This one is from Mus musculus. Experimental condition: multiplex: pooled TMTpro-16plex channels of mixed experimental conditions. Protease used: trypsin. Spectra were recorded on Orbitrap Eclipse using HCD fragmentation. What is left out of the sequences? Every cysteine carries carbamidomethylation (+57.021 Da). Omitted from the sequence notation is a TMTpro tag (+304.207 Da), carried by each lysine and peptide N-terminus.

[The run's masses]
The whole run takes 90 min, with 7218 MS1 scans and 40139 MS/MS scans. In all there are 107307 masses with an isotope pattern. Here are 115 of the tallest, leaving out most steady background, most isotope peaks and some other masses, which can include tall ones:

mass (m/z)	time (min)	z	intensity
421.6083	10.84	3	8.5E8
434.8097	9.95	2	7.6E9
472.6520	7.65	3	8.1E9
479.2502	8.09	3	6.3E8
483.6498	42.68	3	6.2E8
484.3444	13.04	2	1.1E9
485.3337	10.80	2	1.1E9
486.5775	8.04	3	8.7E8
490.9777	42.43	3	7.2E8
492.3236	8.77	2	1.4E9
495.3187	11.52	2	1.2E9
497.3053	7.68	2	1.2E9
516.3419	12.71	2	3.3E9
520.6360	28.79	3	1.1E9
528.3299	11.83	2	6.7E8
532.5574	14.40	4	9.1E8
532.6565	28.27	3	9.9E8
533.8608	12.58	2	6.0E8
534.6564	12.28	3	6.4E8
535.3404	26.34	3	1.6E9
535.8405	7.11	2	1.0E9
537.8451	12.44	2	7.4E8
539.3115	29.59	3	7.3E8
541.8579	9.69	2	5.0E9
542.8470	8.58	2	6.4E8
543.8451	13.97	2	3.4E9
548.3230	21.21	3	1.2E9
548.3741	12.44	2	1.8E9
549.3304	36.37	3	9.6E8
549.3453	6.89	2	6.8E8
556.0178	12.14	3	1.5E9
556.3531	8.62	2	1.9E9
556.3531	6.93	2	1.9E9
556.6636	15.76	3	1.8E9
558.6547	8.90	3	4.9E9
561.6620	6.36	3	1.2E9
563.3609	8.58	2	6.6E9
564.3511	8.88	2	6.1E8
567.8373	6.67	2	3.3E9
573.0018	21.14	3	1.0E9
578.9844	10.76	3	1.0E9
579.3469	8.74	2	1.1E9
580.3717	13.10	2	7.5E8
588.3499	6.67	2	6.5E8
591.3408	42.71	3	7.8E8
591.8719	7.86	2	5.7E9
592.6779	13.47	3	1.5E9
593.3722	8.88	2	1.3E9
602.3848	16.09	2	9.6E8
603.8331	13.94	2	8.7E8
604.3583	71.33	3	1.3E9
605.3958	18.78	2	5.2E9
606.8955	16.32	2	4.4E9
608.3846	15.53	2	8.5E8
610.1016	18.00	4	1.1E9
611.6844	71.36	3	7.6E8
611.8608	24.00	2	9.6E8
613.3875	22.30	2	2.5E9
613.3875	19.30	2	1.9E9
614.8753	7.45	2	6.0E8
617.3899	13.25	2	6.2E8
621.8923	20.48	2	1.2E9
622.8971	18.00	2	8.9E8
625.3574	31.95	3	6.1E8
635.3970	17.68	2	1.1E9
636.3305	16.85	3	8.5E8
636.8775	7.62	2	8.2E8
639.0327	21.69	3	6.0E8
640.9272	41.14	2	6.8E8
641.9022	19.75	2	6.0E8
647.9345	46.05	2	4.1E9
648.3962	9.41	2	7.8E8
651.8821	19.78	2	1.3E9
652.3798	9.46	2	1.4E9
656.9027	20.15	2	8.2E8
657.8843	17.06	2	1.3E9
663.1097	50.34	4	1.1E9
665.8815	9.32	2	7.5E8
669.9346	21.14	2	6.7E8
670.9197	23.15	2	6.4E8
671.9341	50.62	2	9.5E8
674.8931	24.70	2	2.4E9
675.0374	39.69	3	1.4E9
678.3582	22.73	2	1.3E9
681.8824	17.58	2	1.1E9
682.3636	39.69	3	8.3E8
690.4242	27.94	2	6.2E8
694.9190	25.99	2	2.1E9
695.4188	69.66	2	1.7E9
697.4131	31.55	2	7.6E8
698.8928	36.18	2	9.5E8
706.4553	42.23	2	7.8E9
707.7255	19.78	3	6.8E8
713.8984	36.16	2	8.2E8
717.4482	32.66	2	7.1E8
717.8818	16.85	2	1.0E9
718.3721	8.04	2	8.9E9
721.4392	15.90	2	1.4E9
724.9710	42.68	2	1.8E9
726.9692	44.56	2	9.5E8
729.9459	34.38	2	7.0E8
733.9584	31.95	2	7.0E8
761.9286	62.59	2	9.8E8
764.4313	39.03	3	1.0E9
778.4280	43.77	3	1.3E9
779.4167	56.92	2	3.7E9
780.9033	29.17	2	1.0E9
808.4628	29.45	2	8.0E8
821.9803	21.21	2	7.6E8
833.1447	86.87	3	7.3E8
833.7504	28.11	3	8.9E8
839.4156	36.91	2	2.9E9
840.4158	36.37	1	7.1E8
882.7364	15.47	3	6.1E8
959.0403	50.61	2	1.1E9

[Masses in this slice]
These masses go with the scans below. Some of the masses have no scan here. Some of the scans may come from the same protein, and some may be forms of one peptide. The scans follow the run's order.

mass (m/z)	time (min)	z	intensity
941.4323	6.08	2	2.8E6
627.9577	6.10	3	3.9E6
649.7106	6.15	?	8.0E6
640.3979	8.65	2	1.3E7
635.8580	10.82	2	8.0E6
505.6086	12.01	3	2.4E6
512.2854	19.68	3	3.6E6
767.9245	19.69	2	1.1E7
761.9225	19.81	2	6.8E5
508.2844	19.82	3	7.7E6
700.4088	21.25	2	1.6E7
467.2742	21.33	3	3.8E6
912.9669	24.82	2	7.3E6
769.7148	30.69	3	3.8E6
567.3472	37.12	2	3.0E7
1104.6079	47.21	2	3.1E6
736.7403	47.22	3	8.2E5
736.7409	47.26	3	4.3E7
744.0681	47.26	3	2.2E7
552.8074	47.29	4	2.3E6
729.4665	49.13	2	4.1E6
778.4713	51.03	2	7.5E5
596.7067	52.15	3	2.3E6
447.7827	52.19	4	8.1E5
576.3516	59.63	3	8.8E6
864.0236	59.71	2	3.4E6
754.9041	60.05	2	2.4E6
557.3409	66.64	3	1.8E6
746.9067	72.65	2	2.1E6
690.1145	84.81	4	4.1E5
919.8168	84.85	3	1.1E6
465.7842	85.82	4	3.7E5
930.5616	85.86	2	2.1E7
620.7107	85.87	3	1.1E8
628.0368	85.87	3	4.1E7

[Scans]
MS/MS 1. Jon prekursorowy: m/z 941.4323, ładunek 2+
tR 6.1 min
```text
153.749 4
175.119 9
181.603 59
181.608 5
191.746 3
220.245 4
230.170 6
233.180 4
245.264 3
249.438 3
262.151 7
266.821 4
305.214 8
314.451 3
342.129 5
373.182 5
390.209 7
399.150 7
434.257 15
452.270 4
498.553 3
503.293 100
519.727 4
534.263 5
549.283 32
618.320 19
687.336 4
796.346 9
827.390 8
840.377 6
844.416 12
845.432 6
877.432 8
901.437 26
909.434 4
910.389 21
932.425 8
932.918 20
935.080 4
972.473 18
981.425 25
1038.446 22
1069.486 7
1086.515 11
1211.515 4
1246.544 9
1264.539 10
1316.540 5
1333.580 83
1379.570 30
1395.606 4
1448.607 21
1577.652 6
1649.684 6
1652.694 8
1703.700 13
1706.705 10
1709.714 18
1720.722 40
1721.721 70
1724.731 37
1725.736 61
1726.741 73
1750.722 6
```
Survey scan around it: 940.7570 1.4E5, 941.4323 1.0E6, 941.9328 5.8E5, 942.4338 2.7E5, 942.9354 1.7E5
Fragment matches:
175.119,y1
262.151,y2
390.209,y3
503.293,y4
618.320,y5
844.416,y7
901.437,y8
972.473,y9
1086.515,y10
1246.544,y11
1333.580,y12
1448.607,y13
434.257,b1
549.283,b2
796.346,b4
910.389,b5
981.425,b6
1038.446,b7
1264.539,b9
1379.570,b10
373.182,y3-NH3
827.390,y7-NH3
1069.486,y10-NH3
932.425,parent-H2O++
932.918,parent-NH3++
342.129,int. PED
399.150,int. GPED
305.214,intact tag
Assignment: EDSCNAGPEDIQSR
How sure: 99%
Competing matches: n/a

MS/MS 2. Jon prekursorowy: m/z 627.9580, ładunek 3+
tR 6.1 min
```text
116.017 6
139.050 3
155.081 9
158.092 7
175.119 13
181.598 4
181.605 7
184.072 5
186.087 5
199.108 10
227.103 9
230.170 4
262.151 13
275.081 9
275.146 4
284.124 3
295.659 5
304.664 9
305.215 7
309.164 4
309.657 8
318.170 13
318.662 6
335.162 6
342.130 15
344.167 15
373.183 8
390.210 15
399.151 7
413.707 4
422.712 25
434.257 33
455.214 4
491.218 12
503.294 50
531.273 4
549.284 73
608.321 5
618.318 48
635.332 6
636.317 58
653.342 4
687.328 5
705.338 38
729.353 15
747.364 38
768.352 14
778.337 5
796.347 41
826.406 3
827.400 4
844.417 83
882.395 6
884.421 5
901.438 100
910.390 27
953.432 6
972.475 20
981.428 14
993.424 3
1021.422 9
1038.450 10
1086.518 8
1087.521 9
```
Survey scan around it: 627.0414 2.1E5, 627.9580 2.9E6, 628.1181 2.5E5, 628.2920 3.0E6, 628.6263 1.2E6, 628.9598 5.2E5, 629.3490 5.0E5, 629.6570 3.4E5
Same neutral mass as scan 1, at another charge and at about the same time. Recurring here: scan 1's y2, y3, y4, y5, y7, y8, y9 and y10.
Fragment matches:
175.119,y1
262.151,y2
390.210,y3
503.294,y4
618.318,y5
747.364,y6
844.417,y7
422.712,y7++
901.438,y8
972.475,y9
1086.518,y10
434.257,b1
549.284,b2
636.317,b3
796.347,b4
910.390,b5
981.428,b6
1038.450,b7
158.092,y1-NH3
373.183,y3-NH3
729.353,y6-H2O
826.406,y7-H2O
413.707,y7-H2O++
531.273,b2-H2O
778.337,b4-H2O
1021.422,b7-NH3
608.321,a3
768.352,a4
882.395,a5
953.432,a6
155.081,int. GP
186.087,int. NA
199.108,int. PE-CO
227.103,int. PE
275.081,int. CN
284.124,int. GPE
342.130,int. PED
399.151,int. GPED
455.214,int. PEDI
305.215,intact tag
1087.521,y10 isotope
Assignment: EDSCNAGPEDIQSR
How sure: 99%
Competing matches: n/a

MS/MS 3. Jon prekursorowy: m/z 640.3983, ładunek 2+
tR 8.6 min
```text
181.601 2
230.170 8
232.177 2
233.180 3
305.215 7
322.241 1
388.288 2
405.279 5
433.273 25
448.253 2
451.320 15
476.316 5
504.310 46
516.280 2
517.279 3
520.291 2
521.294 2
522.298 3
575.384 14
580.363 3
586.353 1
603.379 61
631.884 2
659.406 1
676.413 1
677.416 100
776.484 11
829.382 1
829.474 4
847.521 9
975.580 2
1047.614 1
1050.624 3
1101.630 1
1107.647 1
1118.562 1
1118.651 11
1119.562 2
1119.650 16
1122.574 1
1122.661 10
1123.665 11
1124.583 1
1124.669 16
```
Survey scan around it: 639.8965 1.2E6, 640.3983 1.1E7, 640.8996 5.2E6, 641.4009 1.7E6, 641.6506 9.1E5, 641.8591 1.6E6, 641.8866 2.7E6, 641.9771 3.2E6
Fragment matches:
451.320,y1
580.363,y2
677.416,y3
603.379,b4
829.474,b6
659.406,y3-H2O
575.384,a4
631.884,parent-NH3++
305.215,intact tag
Assignment: GGLAPEK
How sure: 75%
Competing matches: n/a

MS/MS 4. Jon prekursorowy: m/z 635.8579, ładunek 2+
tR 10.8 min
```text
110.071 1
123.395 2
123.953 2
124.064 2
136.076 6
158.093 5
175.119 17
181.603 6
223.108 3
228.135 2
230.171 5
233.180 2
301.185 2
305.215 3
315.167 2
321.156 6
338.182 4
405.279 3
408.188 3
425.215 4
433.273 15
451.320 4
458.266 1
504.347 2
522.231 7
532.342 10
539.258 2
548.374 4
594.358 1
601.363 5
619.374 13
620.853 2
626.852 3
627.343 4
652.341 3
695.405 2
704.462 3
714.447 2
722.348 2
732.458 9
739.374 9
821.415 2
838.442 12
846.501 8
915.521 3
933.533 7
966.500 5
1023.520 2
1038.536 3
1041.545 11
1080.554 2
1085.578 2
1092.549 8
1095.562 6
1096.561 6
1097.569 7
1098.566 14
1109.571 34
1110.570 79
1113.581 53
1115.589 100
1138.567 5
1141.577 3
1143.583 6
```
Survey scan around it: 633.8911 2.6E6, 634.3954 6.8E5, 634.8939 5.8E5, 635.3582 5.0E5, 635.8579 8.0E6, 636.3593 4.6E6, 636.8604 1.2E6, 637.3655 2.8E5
Fragment matches:
175.119,y1
338.182,y2
425.215,y3
539.258,y4
652.341,y5
739.374,y6
838.442,y7
433.273,b1
532.342,b2
619.374,b3
732.458,b4
846.501,b5
933.533,b6
158.093,y1-NH3
321.156,y2-NH3
408.188,y3-NH3
522.231,y4-NH3
722.348,y6-NH3
821.415,y7-NH3
601.363,b3-H2O
714.447,b4-H2O
915.521,b6-H2O
405.279,a1
504.347,a2
704.462,a4
626.852,parent-H2O++
627.343,parent-NH3++
315.167,int. SLN
136.076,immonium Y
305.215,intact tag
Assignment: QVSLNSYR
How sure: 99%
Competing matches: n/a

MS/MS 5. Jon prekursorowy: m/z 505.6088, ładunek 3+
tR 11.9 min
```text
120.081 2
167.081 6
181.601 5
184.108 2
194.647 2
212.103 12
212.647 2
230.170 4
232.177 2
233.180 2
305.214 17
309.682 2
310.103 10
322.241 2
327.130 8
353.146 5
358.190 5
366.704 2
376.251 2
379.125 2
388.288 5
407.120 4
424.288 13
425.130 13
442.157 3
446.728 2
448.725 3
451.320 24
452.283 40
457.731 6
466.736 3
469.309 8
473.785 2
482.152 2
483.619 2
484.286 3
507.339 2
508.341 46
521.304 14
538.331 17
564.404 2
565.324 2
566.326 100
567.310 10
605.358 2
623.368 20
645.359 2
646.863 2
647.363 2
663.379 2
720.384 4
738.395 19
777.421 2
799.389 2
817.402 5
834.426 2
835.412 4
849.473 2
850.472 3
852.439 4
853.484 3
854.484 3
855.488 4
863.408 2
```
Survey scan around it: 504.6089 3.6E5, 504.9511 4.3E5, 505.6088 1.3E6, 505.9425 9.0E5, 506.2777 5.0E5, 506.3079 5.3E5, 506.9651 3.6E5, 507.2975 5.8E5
Fragment matches:
451.320,y1
508.341,y2
623.368,y3
738.395,y4
852.439,y5
452.283,b1
566.326,b2
663.379,b3
777.421,b4
605.358,y3-H2O
720.384,y4-H2O
834.426,y5-H2O
835.412,y5-NH3
466.736,y6-NH3++
424.288,a1
538.331,a2
184.108,int. NP-CO
212.103,int. NP
327.130,int. PND
442.157,int. PNDD
120.081,immonium F
305.214,intact tag
Assignment: FNPNDDGK
How sure: 99%
Competing matches: n/a

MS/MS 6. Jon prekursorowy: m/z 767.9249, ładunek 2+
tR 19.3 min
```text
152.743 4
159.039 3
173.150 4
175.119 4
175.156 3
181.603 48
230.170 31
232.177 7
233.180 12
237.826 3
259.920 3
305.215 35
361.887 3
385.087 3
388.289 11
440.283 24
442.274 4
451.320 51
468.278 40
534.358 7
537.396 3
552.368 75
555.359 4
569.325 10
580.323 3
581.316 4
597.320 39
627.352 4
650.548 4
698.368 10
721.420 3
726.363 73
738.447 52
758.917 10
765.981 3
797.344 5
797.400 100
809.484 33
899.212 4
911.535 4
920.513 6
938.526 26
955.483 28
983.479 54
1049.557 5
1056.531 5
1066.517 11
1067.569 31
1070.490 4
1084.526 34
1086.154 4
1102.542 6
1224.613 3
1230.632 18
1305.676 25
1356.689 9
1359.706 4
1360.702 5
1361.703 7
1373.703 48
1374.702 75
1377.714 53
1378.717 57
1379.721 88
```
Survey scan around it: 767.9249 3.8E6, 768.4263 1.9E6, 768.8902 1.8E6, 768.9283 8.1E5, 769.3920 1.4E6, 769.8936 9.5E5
Fragment matches:
451.320,y1
552.368,y2
738.447,y3
809.484,y4
938.526,y5
1067.569,y6
468.278,b1
597.320,b2
726.363,b3
797.400,b4
983.479,b5
1084.526,b6
534.358,y2-H2O
721.420,y3-NH3
920.513,y5-H2O
1049.557,y6-H2O
1066.517,b6-H2O
440.283,a1
569.325,a2
698.368,a3
955.483,a5
1056.531,a6
758.917,parent-H2O++
305.215,intact tag
Assignment: YEEAWTK
How sure: 99%
Competing matches: n/a

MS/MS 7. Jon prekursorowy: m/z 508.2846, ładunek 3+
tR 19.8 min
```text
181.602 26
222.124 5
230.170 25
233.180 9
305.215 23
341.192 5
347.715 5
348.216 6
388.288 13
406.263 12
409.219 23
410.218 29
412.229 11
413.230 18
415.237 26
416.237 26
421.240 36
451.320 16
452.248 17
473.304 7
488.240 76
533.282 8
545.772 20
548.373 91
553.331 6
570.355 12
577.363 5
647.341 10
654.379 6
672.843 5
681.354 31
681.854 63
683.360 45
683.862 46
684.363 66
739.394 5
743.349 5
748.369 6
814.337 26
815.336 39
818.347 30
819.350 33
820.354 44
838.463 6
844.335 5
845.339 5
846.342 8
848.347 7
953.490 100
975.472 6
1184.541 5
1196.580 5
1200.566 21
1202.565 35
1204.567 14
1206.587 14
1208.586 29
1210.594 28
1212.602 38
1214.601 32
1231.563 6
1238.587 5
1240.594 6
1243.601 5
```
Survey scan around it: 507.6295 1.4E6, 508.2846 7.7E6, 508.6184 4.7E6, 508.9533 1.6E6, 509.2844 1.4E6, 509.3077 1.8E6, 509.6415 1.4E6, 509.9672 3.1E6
Fragment matches:
451.320,y1
548.373,y2
421.240,y5++
406.263,b1
553.331,b2
739.394,b4
838.463,b5
975.472,b6
953.490,y6-NH3
654.379,a3
305.215,intact tag
Assignment: TFEGVDPK and a sodium ion in place of a proton (+21.982 Da), position not fixed by the fragments
How sure: 90%
Competing matches: n/a

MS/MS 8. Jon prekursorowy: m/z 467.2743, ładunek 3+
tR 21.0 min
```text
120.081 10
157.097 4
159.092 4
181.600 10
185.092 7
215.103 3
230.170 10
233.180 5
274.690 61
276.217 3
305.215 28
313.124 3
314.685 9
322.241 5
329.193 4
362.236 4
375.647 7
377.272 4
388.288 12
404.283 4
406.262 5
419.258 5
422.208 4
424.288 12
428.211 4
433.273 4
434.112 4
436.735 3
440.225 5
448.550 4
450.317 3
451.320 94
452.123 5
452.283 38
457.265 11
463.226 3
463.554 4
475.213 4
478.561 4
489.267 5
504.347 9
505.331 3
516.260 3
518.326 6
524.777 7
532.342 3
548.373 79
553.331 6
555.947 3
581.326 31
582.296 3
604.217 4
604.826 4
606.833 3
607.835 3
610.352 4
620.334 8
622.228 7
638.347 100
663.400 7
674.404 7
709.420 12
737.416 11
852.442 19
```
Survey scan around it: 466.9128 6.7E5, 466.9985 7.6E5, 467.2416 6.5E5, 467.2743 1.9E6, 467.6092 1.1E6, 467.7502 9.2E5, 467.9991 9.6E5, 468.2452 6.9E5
Against scan 7, the neutral mass is about 123.03 Da lighter. The peaks in common include scan 7's y1 and y2. Shifted by that mass: scan 7's b6 to 852.442 (b5 here).
Fragment matches:
451.320,y1
548.373,y2
274.690,y2++
663.400,y3
452.283,b1
581.326,b2
638.347,b3
737.416,b4
852.442,b5
620.334,b3-H2O
424.288,a1
553.331,a2
610.352,a3
709.420,a4
157.097,int. GV
215.103,int. VD
120.081,immonium F
305.215,intact tag
Assignment: FEGVDPK
How sure: 99%
Competing matches: n/a

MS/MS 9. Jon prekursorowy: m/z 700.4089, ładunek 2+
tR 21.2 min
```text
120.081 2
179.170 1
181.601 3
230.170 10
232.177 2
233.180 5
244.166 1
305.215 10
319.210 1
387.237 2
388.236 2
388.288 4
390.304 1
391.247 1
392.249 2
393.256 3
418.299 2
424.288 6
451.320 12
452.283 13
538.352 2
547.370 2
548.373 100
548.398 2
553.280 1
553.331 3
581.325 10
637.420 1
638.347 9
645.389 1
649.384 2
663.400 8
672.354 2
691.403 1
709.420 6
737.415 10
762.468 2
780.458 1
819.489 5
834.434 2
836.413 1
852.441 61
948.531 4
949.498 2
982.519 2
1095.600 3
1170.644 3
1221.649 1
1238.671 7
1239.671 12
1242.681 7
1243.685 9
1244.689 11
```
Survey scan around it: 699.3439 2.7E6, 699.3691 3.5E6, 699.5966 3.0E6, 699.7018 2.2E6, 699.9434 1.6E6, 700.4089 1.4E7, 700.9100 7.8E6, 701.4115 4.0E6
The same neutral mass as scan 8, at another charge and at about the same time. Shared peaks include that scan's b1, b2, b3, b4, b5, y1, y2 and y3.
Fragment matches:
451.320,y1
548.373,y2
663.400,y3
762.468,y4
819.489,y5
948.531,y6
452.283,b1
581.325,b2
638.347,b3
737.415,b4
852.441,b5
949.498,b6
645.389,y3-H2O
834.434,b5-H2O
424.288,a1
553.331,a2
709.420,a4
691.403,parent-H2O++
120.081,immonium F
305.215,intact tag
Assignment: FEGVDPK
How sure: 99%
Competing matches: n/a

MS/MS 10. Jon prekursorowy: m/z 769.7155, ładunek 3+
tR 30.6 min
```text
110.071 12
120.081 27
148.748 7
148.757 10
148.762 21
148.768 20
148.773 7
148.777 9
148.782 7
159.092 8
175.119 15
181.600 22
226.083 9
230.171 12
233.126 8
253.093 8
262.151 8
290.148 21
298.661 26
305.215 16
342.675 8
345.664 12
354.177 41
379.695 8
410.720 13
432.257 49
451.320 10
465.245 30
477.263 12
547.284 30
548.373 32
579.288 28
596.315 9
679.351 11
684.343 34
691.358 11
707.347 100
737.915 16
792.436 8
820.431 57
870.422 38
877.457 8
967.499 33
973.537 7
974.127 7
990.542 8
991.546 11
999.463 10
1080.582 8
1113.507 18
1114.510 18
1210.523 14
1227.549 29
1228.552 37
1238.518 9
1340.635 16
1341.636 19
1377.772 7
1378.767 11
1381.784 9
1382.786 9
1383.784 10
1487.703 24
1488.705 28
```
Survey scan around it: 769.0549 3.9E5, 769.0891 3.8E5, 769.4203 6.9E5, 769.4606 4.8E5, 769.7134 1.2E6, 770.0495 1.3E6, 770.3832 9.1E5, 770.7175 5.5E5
Fragment matches:
175.119,y1
262.151,y2
432.257,y4
547.284,y5
684.343,y6
342.675,y6++
870.422,y7
999.463,y8
1113.507,y9
1227.549,y10
1340.635,y11
1487.703,y12
465.245,b1
579.288,b2
707.347,b3
820.431,b4
967.499,b5
1080.582,b6
1210.523,y10-NH3
679.351,a3
792.436,a4
253.093,int. HD
110.071,immonium H
120.081,immonium F
159.092,immonium W
305.215,intact tag
1114.510,y9 isotope
1228.552,y10 isotope
1341.636,y11 isotope
1488.705,y12 isotope
Assignment: CNQIFINNEWHDAVSR
How sure: 99%
Competing matches: n/a

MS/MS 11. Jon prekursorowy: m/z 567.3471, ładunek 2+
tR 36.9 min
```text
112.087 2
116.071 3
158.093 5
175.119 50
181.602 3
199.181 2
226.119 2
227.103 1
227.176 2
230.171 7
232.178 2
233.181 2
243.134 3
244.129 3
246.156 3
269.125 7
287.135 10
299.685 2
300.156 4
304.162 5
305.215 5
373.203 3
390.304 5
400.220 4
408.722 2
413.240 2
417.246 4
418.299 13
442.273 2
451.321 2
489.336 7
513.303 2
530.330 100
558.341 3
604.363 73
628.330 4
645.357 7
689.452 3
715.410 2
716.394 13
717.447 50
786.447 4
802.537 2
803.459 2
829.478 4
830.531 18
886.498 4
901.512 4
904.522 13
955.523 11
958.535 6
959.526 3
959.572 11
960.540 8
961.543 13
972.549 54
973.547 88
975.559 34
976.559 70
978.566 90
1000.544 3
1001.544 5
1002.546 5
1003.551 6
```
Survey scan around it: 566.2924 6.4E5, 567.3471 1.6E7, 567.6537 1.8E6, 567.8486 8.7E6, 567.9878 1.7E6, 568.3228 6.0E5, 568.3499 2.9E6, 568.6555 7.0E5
Fragment matches:
175.119,y1
304.162,y2
417.246,y3
530.330,y4
645.357,y5
716.394,y6
418.299,b1
489.336,b2
604.363,b3
717.447,b4
830.531,b5
959.572,b6
158.093,y1-NH3
287.135,y2-NH3
400.220,y3-NH3
513.303,y4-NH3
628.330,y5-NH3
390.304,a1
689.452,a4
802.537,a5
558.341,parent-H2O++
199.181,int. LI-CO
227.176,int. LI
243.134,int. IE
300.156,int. ADL
413.240,int. ADLI
112.087,immonium R-NH3
305.215,intact tag
Assignment: LADLIER
How sure: 85%
Competing matches: n/a

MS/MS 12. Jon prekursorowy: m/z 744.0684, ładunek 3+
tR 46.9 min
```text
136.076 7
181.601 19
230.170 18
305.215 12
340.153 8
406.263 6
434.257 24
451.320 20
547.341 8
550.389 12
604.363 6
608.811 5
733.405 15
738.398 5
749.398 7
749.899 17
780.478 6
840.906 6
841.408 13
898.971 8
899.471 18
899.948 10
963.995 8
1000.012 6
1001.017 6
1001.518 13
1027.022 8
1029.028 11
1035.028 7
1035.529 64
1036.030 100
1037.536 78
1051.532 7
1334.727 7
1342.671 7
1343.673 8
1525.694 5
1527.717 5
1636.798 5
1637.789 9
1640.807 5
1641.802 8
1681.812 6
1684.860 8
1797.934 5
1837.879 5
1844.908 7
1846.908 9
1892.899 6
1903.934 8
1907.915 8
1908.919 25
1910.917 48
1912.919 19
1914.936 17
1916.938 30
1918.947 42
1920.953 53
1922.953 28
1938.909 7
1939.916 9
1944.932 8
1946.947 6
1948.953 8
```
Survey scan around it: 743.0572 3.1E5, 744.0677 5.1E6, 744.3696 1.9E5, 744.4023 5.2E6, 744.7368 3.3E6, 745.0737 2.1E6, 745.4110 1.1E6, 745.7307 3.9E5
Fragment matches:
451.320,y1
550.389,y2
1334.727,y9
749.398,y10++
898.971,y13++
434.257,b1
547.341,b2
604.363,b3
733.405,b4
406.263,a1
738.398,parent-NH3+++
136.076,immonium Y
305.215,intact tag
Assignment: ELGEYGLQAYTEVK, carrying a sodium ion in place of a proton (+21.982 Da) at an undetermined site
How sure: 40%
Competing matches: n/a

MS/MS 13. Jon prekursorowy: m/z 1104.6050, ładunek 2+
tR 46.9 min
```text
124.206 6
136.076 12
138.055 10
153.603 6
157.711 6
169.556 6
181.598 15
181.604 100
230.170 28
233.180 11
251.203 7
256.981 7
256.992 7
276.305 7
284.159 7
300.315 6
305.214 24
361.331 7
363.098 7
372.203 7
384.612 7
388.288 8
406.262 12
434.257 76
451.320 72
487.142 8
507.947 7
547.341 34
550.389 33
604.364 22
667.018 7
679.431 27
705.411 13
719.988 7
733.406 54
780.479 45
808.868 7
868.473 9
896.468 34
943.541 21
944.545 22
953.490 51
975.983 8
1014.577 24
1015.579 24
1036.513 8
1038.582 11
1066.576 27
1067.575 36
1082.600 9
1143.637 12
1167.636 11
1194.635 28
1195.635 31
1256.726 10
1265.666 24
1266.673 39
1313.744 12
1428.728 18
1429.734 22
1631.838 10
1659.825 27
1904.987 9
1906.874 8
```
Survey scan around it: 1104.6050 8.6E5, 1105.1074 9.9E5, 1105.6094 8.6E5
Fragment matches:
451.320,y1
550.389,y2
679.431,y3
780.479,y4
943.541,y5
1014.577,y6
434.257,b1
547.341,b2
604.364,b3
733.406,b4
896.468,b5
953.490,b6
1066.576,b7
1194.635,b8
1265.666,b9
1428.728,b10
406.262,a1
705.411,a4
868.473,a5
1038.582,a7
136.076,immonium Y
305.214,intact tag
944.545,y5 isotope
1015.579,y6 isotope
1195.635,b8 isotope
1429.734,b10 isotope
Assignment: ELGEYGLQAYTEVK
How sure: 99%
Competing matches: n/a

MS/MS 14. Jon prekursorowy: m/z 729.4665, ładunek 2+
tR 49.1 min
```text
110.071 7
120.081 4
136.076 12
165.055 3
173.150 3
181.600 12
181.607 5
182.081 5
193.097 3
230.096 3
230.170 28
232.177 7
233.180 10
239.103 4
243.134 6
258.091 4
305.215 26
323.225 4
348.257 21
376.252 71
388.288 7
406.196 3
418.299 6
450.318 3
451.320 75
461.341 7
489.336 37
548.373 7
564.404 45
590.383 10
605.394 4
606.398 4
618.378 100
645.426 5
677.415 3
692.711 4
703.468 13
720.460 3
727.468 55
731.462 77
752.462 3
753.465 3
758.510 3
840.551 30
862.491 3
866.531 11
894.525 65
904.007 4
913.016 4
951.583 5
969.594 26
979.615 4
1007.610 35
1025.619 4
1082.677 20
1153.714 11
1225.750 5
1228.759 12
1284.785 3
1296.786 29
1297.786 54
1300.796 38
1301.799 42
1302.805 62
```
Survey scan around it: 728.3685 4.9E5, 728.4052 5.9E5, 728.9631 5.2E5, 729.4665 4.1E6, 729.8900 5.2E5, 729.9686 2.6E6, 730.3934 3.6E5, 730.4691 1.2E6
Fragment matches:
451.320,y1
564.404,y2
727.468,y3
840.551,y4
969.594,y5
1082.677,y6
376.252,b1
489.336,b2
618.378,b3
731.462,b4
894.525,b5
1007.610,b6
951.583,y5-H2O
348.257,a1
461.341,a2
590.383,a3
703.468,a4
866.531,a5
979.615,a6
720.460,parent-H2O++
243.134,int. IE
406.196,int. EIY
136.076,immonium Y
305.215,intact tag
Assignment: AIEIYLK
How sure: 99%
Competing matches: n/a

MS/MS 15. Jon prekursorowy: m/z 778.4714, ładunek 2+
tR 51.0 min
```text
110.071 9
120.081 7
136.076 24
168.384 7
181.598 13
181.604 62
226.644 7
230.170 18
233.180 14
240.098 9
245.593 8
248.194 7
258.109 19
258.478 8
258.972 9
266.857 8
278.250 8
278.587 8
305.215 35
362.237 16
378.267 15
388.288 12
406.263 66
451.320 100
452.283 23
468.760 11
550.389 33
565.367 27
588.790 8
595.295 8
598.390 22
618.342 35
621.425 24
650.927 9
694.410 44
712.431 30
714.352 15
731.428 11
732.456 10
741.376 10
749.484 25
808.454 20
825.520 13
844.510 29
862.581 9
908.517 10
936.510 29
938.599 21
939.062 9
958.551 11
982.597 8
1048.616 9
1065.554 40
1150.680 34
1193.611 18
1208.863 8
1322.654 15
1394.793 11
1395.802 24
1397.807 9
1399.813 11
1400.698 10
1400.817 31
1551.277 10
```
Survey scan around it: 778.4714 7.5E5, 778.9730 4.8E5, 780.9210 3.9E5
Fragment matches:
451.320,y1
598.390,y2
712.431,y3
825.520,y4
938.599,y5
1150.680,y7
406.263,b1
618.342,b3
731.428,b4
844.510,b5
958.551,b6
378.267,a1
120.081,immonium F
305.215,intact tag
Assignment: TPDLLNFK
How sure: 99%
Competing matches: n/a

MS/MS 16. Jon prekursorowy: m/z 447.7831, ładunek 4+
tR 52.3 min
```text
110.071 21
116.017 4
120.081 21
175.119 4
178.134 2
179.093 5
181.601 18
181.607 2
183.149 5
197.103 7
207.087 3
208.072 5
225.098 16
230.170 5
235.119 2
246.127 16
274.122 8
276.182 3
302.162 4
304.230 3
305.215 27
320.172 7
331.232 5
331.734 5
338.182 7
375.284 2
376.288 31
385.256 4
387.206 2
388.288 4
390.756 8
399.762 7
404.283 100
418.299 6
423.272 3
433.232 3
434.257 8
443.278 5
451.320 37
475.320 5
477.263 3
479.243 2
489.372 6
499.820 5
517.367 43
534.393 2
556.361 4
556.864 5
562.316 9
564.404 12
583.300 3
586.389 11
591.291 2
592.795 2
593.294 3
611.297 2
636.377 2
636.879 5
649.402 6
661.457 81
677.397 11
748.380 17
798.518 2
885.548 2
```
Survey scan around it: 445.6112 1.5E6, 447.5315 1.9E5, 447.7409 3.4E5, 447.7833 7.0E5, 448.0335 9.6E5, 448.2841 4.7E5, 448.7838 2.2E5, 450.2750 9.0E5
Fragment matches:
451.320,y1
564.404,y2
661.457,y3
331.232,y3++
798.518,y4
399.762,y4++
885.548,y5
443.278,y5++
499.820,y6++
556.361,y7++
636.377,y8++
404.283,b1
517.367,b2
677.397,b3
376.288,a1
489.372,a2
649.402,a3
197.103,int. SH-CO
207.087,int. SH-H2O
225.098,int. SH
235.119,int. HP
246.127,int. IC-CO
274.122,int. IC
320.172,int. LSH-H2O
338.182,int. LSH
387.206,int. ICI
110.071,immonium H
305.215,intact tag
556.864,y7++ isotope
Assignment: VICILSHPIK
How sure: 99%
Competing matches: n/a

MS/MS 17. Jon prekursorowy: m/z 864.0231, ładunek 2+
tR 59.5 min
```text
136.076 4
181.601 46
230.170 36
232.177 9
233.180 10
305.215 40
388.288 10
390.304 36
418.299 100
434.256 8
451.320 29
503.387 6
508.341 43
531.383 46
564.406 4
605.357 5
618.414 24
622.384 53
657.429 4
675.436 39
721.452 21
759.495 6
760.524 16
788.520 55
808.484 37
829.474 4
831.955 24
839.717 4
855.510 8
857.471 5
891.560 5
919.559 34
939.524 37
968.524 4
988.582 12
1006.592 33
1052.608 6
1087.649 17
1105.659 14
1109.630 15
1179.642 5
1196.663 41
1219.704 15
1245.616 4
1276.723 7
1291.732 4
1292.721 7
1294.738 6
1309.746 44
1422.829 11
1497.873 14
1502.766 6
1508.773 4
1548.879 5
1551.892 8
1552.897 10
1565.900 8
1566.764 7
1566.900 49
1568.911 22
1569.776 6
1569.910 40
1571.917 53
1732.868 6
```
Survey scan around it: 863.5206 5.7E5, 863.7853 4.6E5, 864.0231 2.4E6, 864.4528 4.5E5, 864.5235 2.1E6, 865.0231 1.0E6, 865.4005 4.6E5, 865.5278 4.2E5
Fragment matches:
451.320,y1
508.341,y2
622.384,y3
721.452,y4
808.484,y5
939.524,y6
1052.608,y7
1109.630,y8
1196.663,y9
1309.746,y10
418.299,b1
531.383,b2
618.414,b3
675.436,b4
788.520,b5
919.559,b6
1006.592,b7
1105.659,b8
1219.704,b9
1276.723,b10
605.357,y3-NH3
1179.642,y9-NH3
1291.732,y10-H2O
1292.721,y10-NH3
657.429,b4-H2O
988.582,b7-H2O
1087.649,b8-H2O
390.304,a1
503.387,a2
760.524,a5
891.560,a6
855.510,parent-NH3++
305.215,intact tag
Assignment: ILSGIMSVNGK
How sure: 99%
Competing matches: n/a

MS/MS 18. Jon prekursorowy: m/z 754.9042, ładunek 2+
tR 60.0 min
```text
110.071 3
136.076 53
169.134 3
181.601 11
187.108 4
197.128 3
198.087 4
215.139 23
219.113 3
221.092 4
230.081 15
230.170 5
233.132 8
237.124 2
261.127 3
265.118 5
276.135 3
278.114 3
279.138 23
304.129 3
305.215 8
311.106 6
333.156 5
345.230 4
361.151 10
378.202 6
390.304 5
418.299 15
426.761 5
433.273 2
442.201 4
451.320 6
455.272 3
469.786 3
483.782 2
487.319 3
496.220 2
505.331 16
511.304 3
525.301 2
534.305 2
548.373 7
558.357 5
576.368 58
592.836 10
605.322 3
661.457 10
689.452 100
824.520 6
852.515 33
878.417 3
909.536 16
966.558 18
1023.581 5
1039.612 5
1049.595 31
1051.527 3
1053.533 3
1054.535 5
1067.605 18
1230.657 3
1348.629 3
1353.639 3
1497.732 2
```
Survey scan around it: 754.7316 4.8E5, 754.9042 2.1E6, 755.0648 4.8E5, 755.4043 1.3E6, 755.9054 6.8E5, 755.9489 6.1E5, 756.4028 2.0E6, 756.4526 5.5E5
Fragment matches:
279.138,y2
442.201,y3
418.299,b1
505.331,b2
576.368,b3
689.452,b4
852.515,b5
909.536,b6
966.558,b7
1067.605,b8
215.139,y2-CH4SO
261.127,y2-H2O
378.202,y3-CH4SO
487.319,b2-H2O
558.357,b3-H2O
1049.595,b8-H2O
390.304,a1
548.373,a3
661.457,a4
824.520,a5
1039.612,a8
221.092,int. YG
237.124,int. TY-CO
265.118,int. TY
278.114,int. YGG
311.106,int. YM(+15.99)
136.076,immonium Y
305.215,intact tag
Assignment: LSAIYGGTYM(+15.99)L
How sure: 99%
Competing matches: n/a

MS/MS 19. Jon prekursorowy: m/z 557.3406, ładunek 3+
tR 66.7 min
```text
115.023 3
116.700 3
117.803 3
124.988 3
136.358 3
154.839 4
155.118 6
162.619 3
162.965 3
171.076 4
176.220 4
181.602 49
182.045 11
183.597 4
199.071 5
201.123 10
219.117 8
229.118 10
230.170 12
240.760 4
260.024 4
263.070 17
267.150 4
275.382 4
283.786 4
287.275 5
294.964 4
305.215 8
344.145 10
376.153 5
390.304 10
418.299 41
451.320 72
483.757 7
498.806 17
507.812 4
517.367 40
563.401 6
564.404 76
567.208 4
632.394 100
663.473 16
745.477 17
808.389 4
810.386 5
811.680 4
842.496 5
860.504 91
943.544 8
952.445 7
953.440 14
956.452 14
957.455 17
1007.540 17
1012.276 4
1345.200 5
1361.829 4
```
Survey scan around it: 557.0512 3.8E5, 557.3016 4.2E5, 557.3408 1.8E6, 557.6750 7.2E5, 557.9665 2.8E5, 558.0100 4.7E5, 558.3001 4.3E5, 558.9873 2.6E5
Fragment matches:
451.320,y1
564.404,y2
663.473,y3
418.299,b1
517.367,b2
632.394,b3
745.477,b4
860.504,b5
1007.540,b6
842.496,b5-H2O
943.544,b6-CH4SO
390.304,a1
201.123,int. DL-CO
229.118,int. DL
263.070,int. DM(+15.99)
344.145,int. DLD
376.153,int. LDM(+15.99)
305.215,intact tag
Assignment: LVDLDM(+15.99)VLK
How sure: 99%
Competing matches: n/a

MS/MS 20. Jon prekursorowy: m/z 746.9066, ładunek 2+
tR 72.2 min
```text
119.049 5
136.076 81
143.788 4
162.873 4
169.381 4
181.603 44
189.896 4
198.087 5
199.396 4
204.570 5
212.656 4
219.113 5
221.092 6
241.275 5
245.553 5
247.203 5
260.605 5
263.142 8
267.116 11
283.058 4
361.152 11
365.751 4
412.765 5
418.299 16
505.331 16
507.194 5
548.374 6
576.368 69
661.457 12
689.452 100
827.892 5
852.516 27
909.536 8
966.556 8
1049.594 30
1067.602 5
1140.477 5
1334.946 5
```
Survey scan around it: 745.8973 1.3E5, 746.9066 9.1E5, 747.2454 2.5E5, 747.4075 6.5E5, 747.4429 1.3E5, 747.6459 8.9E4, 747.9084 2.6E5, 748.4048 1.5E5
Relative to scan 18, the neutral mass is about 16.00 Da lighter. Recurring here: scan 18's b1, b2, b3, b4, b5, b6, b7 and b8. Shifted by that mass: scan 18's y2 to 263.142.
Fragment matches:
263.142,y2
418.299,b1
505.331,b2
576.368,b3
689.452,b4
852.516,b5
909.536,b6
966.556,b7
1067.602,b8
1049.594,b8-H2O
548.374,a3
661.457,a4
221.092,int. YG
136.076,immonium Y
Assignment: LSAIYGGTYML
How sure: 99%
Competing matches: n/a

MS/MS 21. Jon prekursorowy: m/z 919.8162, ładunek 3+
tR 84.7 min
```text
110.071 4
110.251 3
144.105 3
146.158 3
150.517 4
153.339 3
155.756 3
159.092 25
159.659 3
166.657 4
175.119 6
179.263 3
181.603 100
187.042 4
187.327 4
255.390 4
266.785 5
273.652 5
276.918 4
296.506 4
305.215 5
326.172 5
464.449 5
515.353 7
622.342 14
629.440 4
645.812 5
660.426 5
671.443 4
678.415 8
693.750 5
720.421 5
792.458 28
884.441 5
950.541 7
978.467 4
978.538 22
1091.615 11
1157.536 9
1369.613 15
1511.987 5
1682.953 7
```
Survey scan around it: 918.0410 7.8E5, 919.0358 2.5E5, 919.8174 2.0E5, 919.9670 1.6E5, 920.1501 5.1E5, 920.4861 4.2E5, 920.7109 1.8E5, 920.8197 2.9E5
Fragment matches:
175.119,y1
622.342,y5
884.441,y7
1157.536,y10
1369.613,y12
515.353,b2
678.415,b3
792.458,b5
978.538,b6
1091.615,b7
950.541,a6
110.071,immonium H
159.092,immonium W
305.215,intact tag
Assignment: PIYGGWLLLAPDGTDFDNPVHR
How sure: 90%
Competing matches: n/a

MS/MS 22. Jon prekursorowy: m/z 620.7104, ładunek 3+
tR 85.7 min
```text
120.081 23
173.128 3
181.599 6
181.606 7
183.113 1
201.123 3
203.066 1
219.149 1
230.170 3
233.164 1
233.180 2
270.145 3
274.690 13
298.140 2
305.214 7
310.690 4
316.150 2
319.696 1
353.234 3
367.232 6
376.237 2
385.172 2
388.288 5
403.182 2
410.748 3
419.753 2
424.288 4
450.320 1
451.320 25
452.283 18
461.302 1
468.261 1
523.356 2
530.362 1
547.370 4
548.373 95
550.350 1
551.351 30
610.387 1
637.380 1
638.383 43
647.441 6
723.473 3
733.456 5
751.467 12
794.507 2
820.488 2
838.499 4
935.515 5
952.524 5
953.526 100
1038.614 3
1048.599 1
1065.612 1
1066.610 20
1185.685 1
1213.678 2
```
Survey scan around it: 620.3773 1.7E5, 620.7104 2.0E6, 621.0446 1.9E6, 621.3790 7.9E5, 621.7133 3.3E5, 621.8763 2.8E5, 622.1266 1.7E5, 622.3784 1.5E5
Fragment matches:
451.320,y1
548.373,y2
274.690,y2++
647.441,y3
794.507,y4
452.283,b1
551.351,b2
638.383,b3
751.467,b4
838.499,b5
953.526,b6
1066.610,b7
1213.678,b8
530.362,y2-H2O
733.456,b4-H2O
820.488,b5-H2O
935.515,b6-H2O
1048.599,b7-H2O
424.288,a1
523.356,a2
610.387,a3
723.473,a4
1038.614,a7
1185.685,a8
173.128,int. SI-CO
183.113,int. SI-H2O
201.123,int. SI
203.066,int. SD
298.140,int. ISD-H2O
316.150,int. ISD
403.182,int. SISD
120.081,immonium F
305.214,intact tag
Assignment: FVSISDLFVPK
How sure: 99%
Competing matches: n/a

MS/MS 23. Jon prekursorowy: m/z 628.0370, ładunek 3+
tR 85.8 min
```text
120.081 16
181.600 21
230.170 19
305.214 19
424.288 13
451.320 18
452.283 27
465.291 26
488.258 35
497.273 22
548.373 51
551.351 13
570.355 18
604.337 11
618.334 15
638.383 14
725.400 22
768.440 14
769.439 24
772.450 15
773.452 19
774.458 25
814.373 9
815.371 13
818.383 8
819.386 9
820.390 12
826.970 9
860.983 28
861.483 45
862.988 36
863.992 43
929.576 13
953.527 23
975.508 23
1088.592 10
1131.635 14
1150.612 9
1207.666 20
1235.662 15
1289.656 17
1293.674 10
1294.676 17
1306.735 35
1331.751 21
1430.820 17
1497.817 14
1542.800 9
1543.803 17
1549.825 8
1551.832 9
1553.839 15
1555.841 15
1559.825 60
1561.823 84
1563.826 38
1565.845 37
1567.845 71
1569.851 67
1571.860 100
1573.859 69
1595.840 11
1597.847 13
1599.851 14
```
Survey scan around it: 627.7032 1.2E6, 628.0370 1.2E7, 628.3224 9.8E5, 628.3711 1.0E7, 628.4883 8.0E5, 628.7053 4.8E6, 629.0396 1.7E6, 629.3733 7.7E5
Fragment matches: none made
Assignment: not identified

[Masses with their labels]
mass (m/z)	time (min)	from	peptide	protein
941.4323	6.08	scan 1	EDSCNAGPEDIQSR	Mkln1
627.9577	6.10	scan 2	EDSCNAGPEDIQSR	Mkln1
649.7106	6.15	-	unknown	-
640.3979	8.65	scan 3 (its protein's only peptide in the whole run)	GGLAPEK (uncertain)	Cnot1, if the peptide is right (rests on one peptide)
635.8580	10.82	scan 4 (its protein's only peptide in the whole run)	QVSLNSYR	Wdr77 (rests on one peptide)
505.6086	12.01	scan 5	FNPNDDGK	Naa15
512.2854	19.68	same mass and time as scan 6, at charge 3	YEEAWTK	Naa15
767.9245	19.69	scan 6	YEEAWTK	Naa15
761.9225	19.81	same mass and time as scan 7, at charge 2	TFEGVDPK + a sodium ion in place of a proton (+21.982 Da) (site open)	Gdi2
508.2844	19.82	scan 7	TFEGVDPK with a sodium ion in place of a proton (+21.982 Da); the site is not settled	Gdi2
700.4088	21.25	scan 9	FEGVDPK	Gdi2
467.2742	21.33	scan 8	FEGVDPK	Gdi2
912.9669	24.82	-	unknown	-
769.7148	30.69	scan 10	CNQIFINNEWHDAVSR	Aldh2
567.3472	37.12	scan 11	LADLIER	Aldh2 (or a close relative)
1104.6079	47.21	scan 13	ELGEYGLQAYTEVK	Aldh2
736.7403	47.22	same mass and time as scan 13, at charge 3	ELGEYGLQAYTEVK	Aldh2
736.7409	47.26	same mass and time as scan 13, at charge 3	ELGEYGLQAYTEVK	Aldh2
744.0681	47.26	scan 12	ELGEYGLQAYTEVK with a sodium ion in place of a proton (+21.982 Da); the site is not settled (only a guess)	Aldh2, if the peptide is right
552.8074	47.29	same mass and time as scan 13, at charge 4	ELGEYGLQAYTEVK	Aldh2
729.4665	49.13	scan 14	AIEIYLK	Naa15 (or a close relative)
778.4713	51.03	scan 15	TPDLLNFK	Mprip (or a close relative)
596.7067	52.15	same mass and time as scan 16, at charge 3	VICILSHPIK	Gdi2
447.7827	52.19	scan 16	VICILSHPIK	Gdi2
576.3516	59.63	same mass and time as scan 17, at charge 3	ILSGIMSVNGK	Gdi2 (or a close relative)
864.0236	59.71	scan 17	ILSGIMSVNGK	Gdi2 (or a close relative)
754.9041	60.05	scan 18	LSAIYGGTYM(+15.99)L	Gdi2 (or a close relative)
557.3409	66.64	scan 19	LVDLDM(+15.99)VLK	Aldh2
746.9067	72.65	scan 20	LSAIYGGTYML	Gdi2 (or a close relative)
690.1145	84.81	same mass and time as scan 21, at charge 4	PIYGGWLLLAPDGTDFDNPVHR	Mprip
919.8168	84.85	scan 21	PIYGGWLLLAPDGTDFDNPVHR	Mprip
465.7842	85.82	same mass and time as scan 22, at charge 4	FVSISDLFVPK	Gdi2
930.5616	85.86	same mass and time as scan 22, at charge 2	FVSISDLFVPK	Gdi2
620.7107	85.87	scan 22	FVSISDLFVPK	Gdi2
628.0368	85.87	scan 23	unknown	-

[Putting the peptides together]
- Scans 5, 6 and 14: 3 peptides of N-alpha-acetyltransferase 15, NatA auxiliary subunit (Naa15, Q80UM3). These scans cover residues 280-286, 359-366 and 561-567 of its 865 residues. 1 of the peptides could also come from a close relative.
- Scans 7, 8, 9, 16, 17, 18, 20 and 22: 6 peptides of Rab GDP dissociation inhibitor beta (Gdi2, Q61598). These scans cover residues 18-28, 157-164, 241-251, 300-309 and 380-390 of its 445 residues. 2 of the peptides could also come from a close relative.
- Scans 10, 11, 13 and 19: 4 peptides of Aldehyde dehydrogenase, mitochondrial (Aldh2, P47738). These scans cover residues 38-53, 110-116, 138-146 and 495-508 of its 519 residues. 1 of the peptides could also come from a close relative. Scan 12 may belong here too.
- Scans 15 and 21: 2 peptides of Myosin phosphatase Rho-interacting protein (Mprip, P97434). These scans cover residues 44-65 and 382-389 of its 1024 residues. 1 of the peptides could also come from a close relative.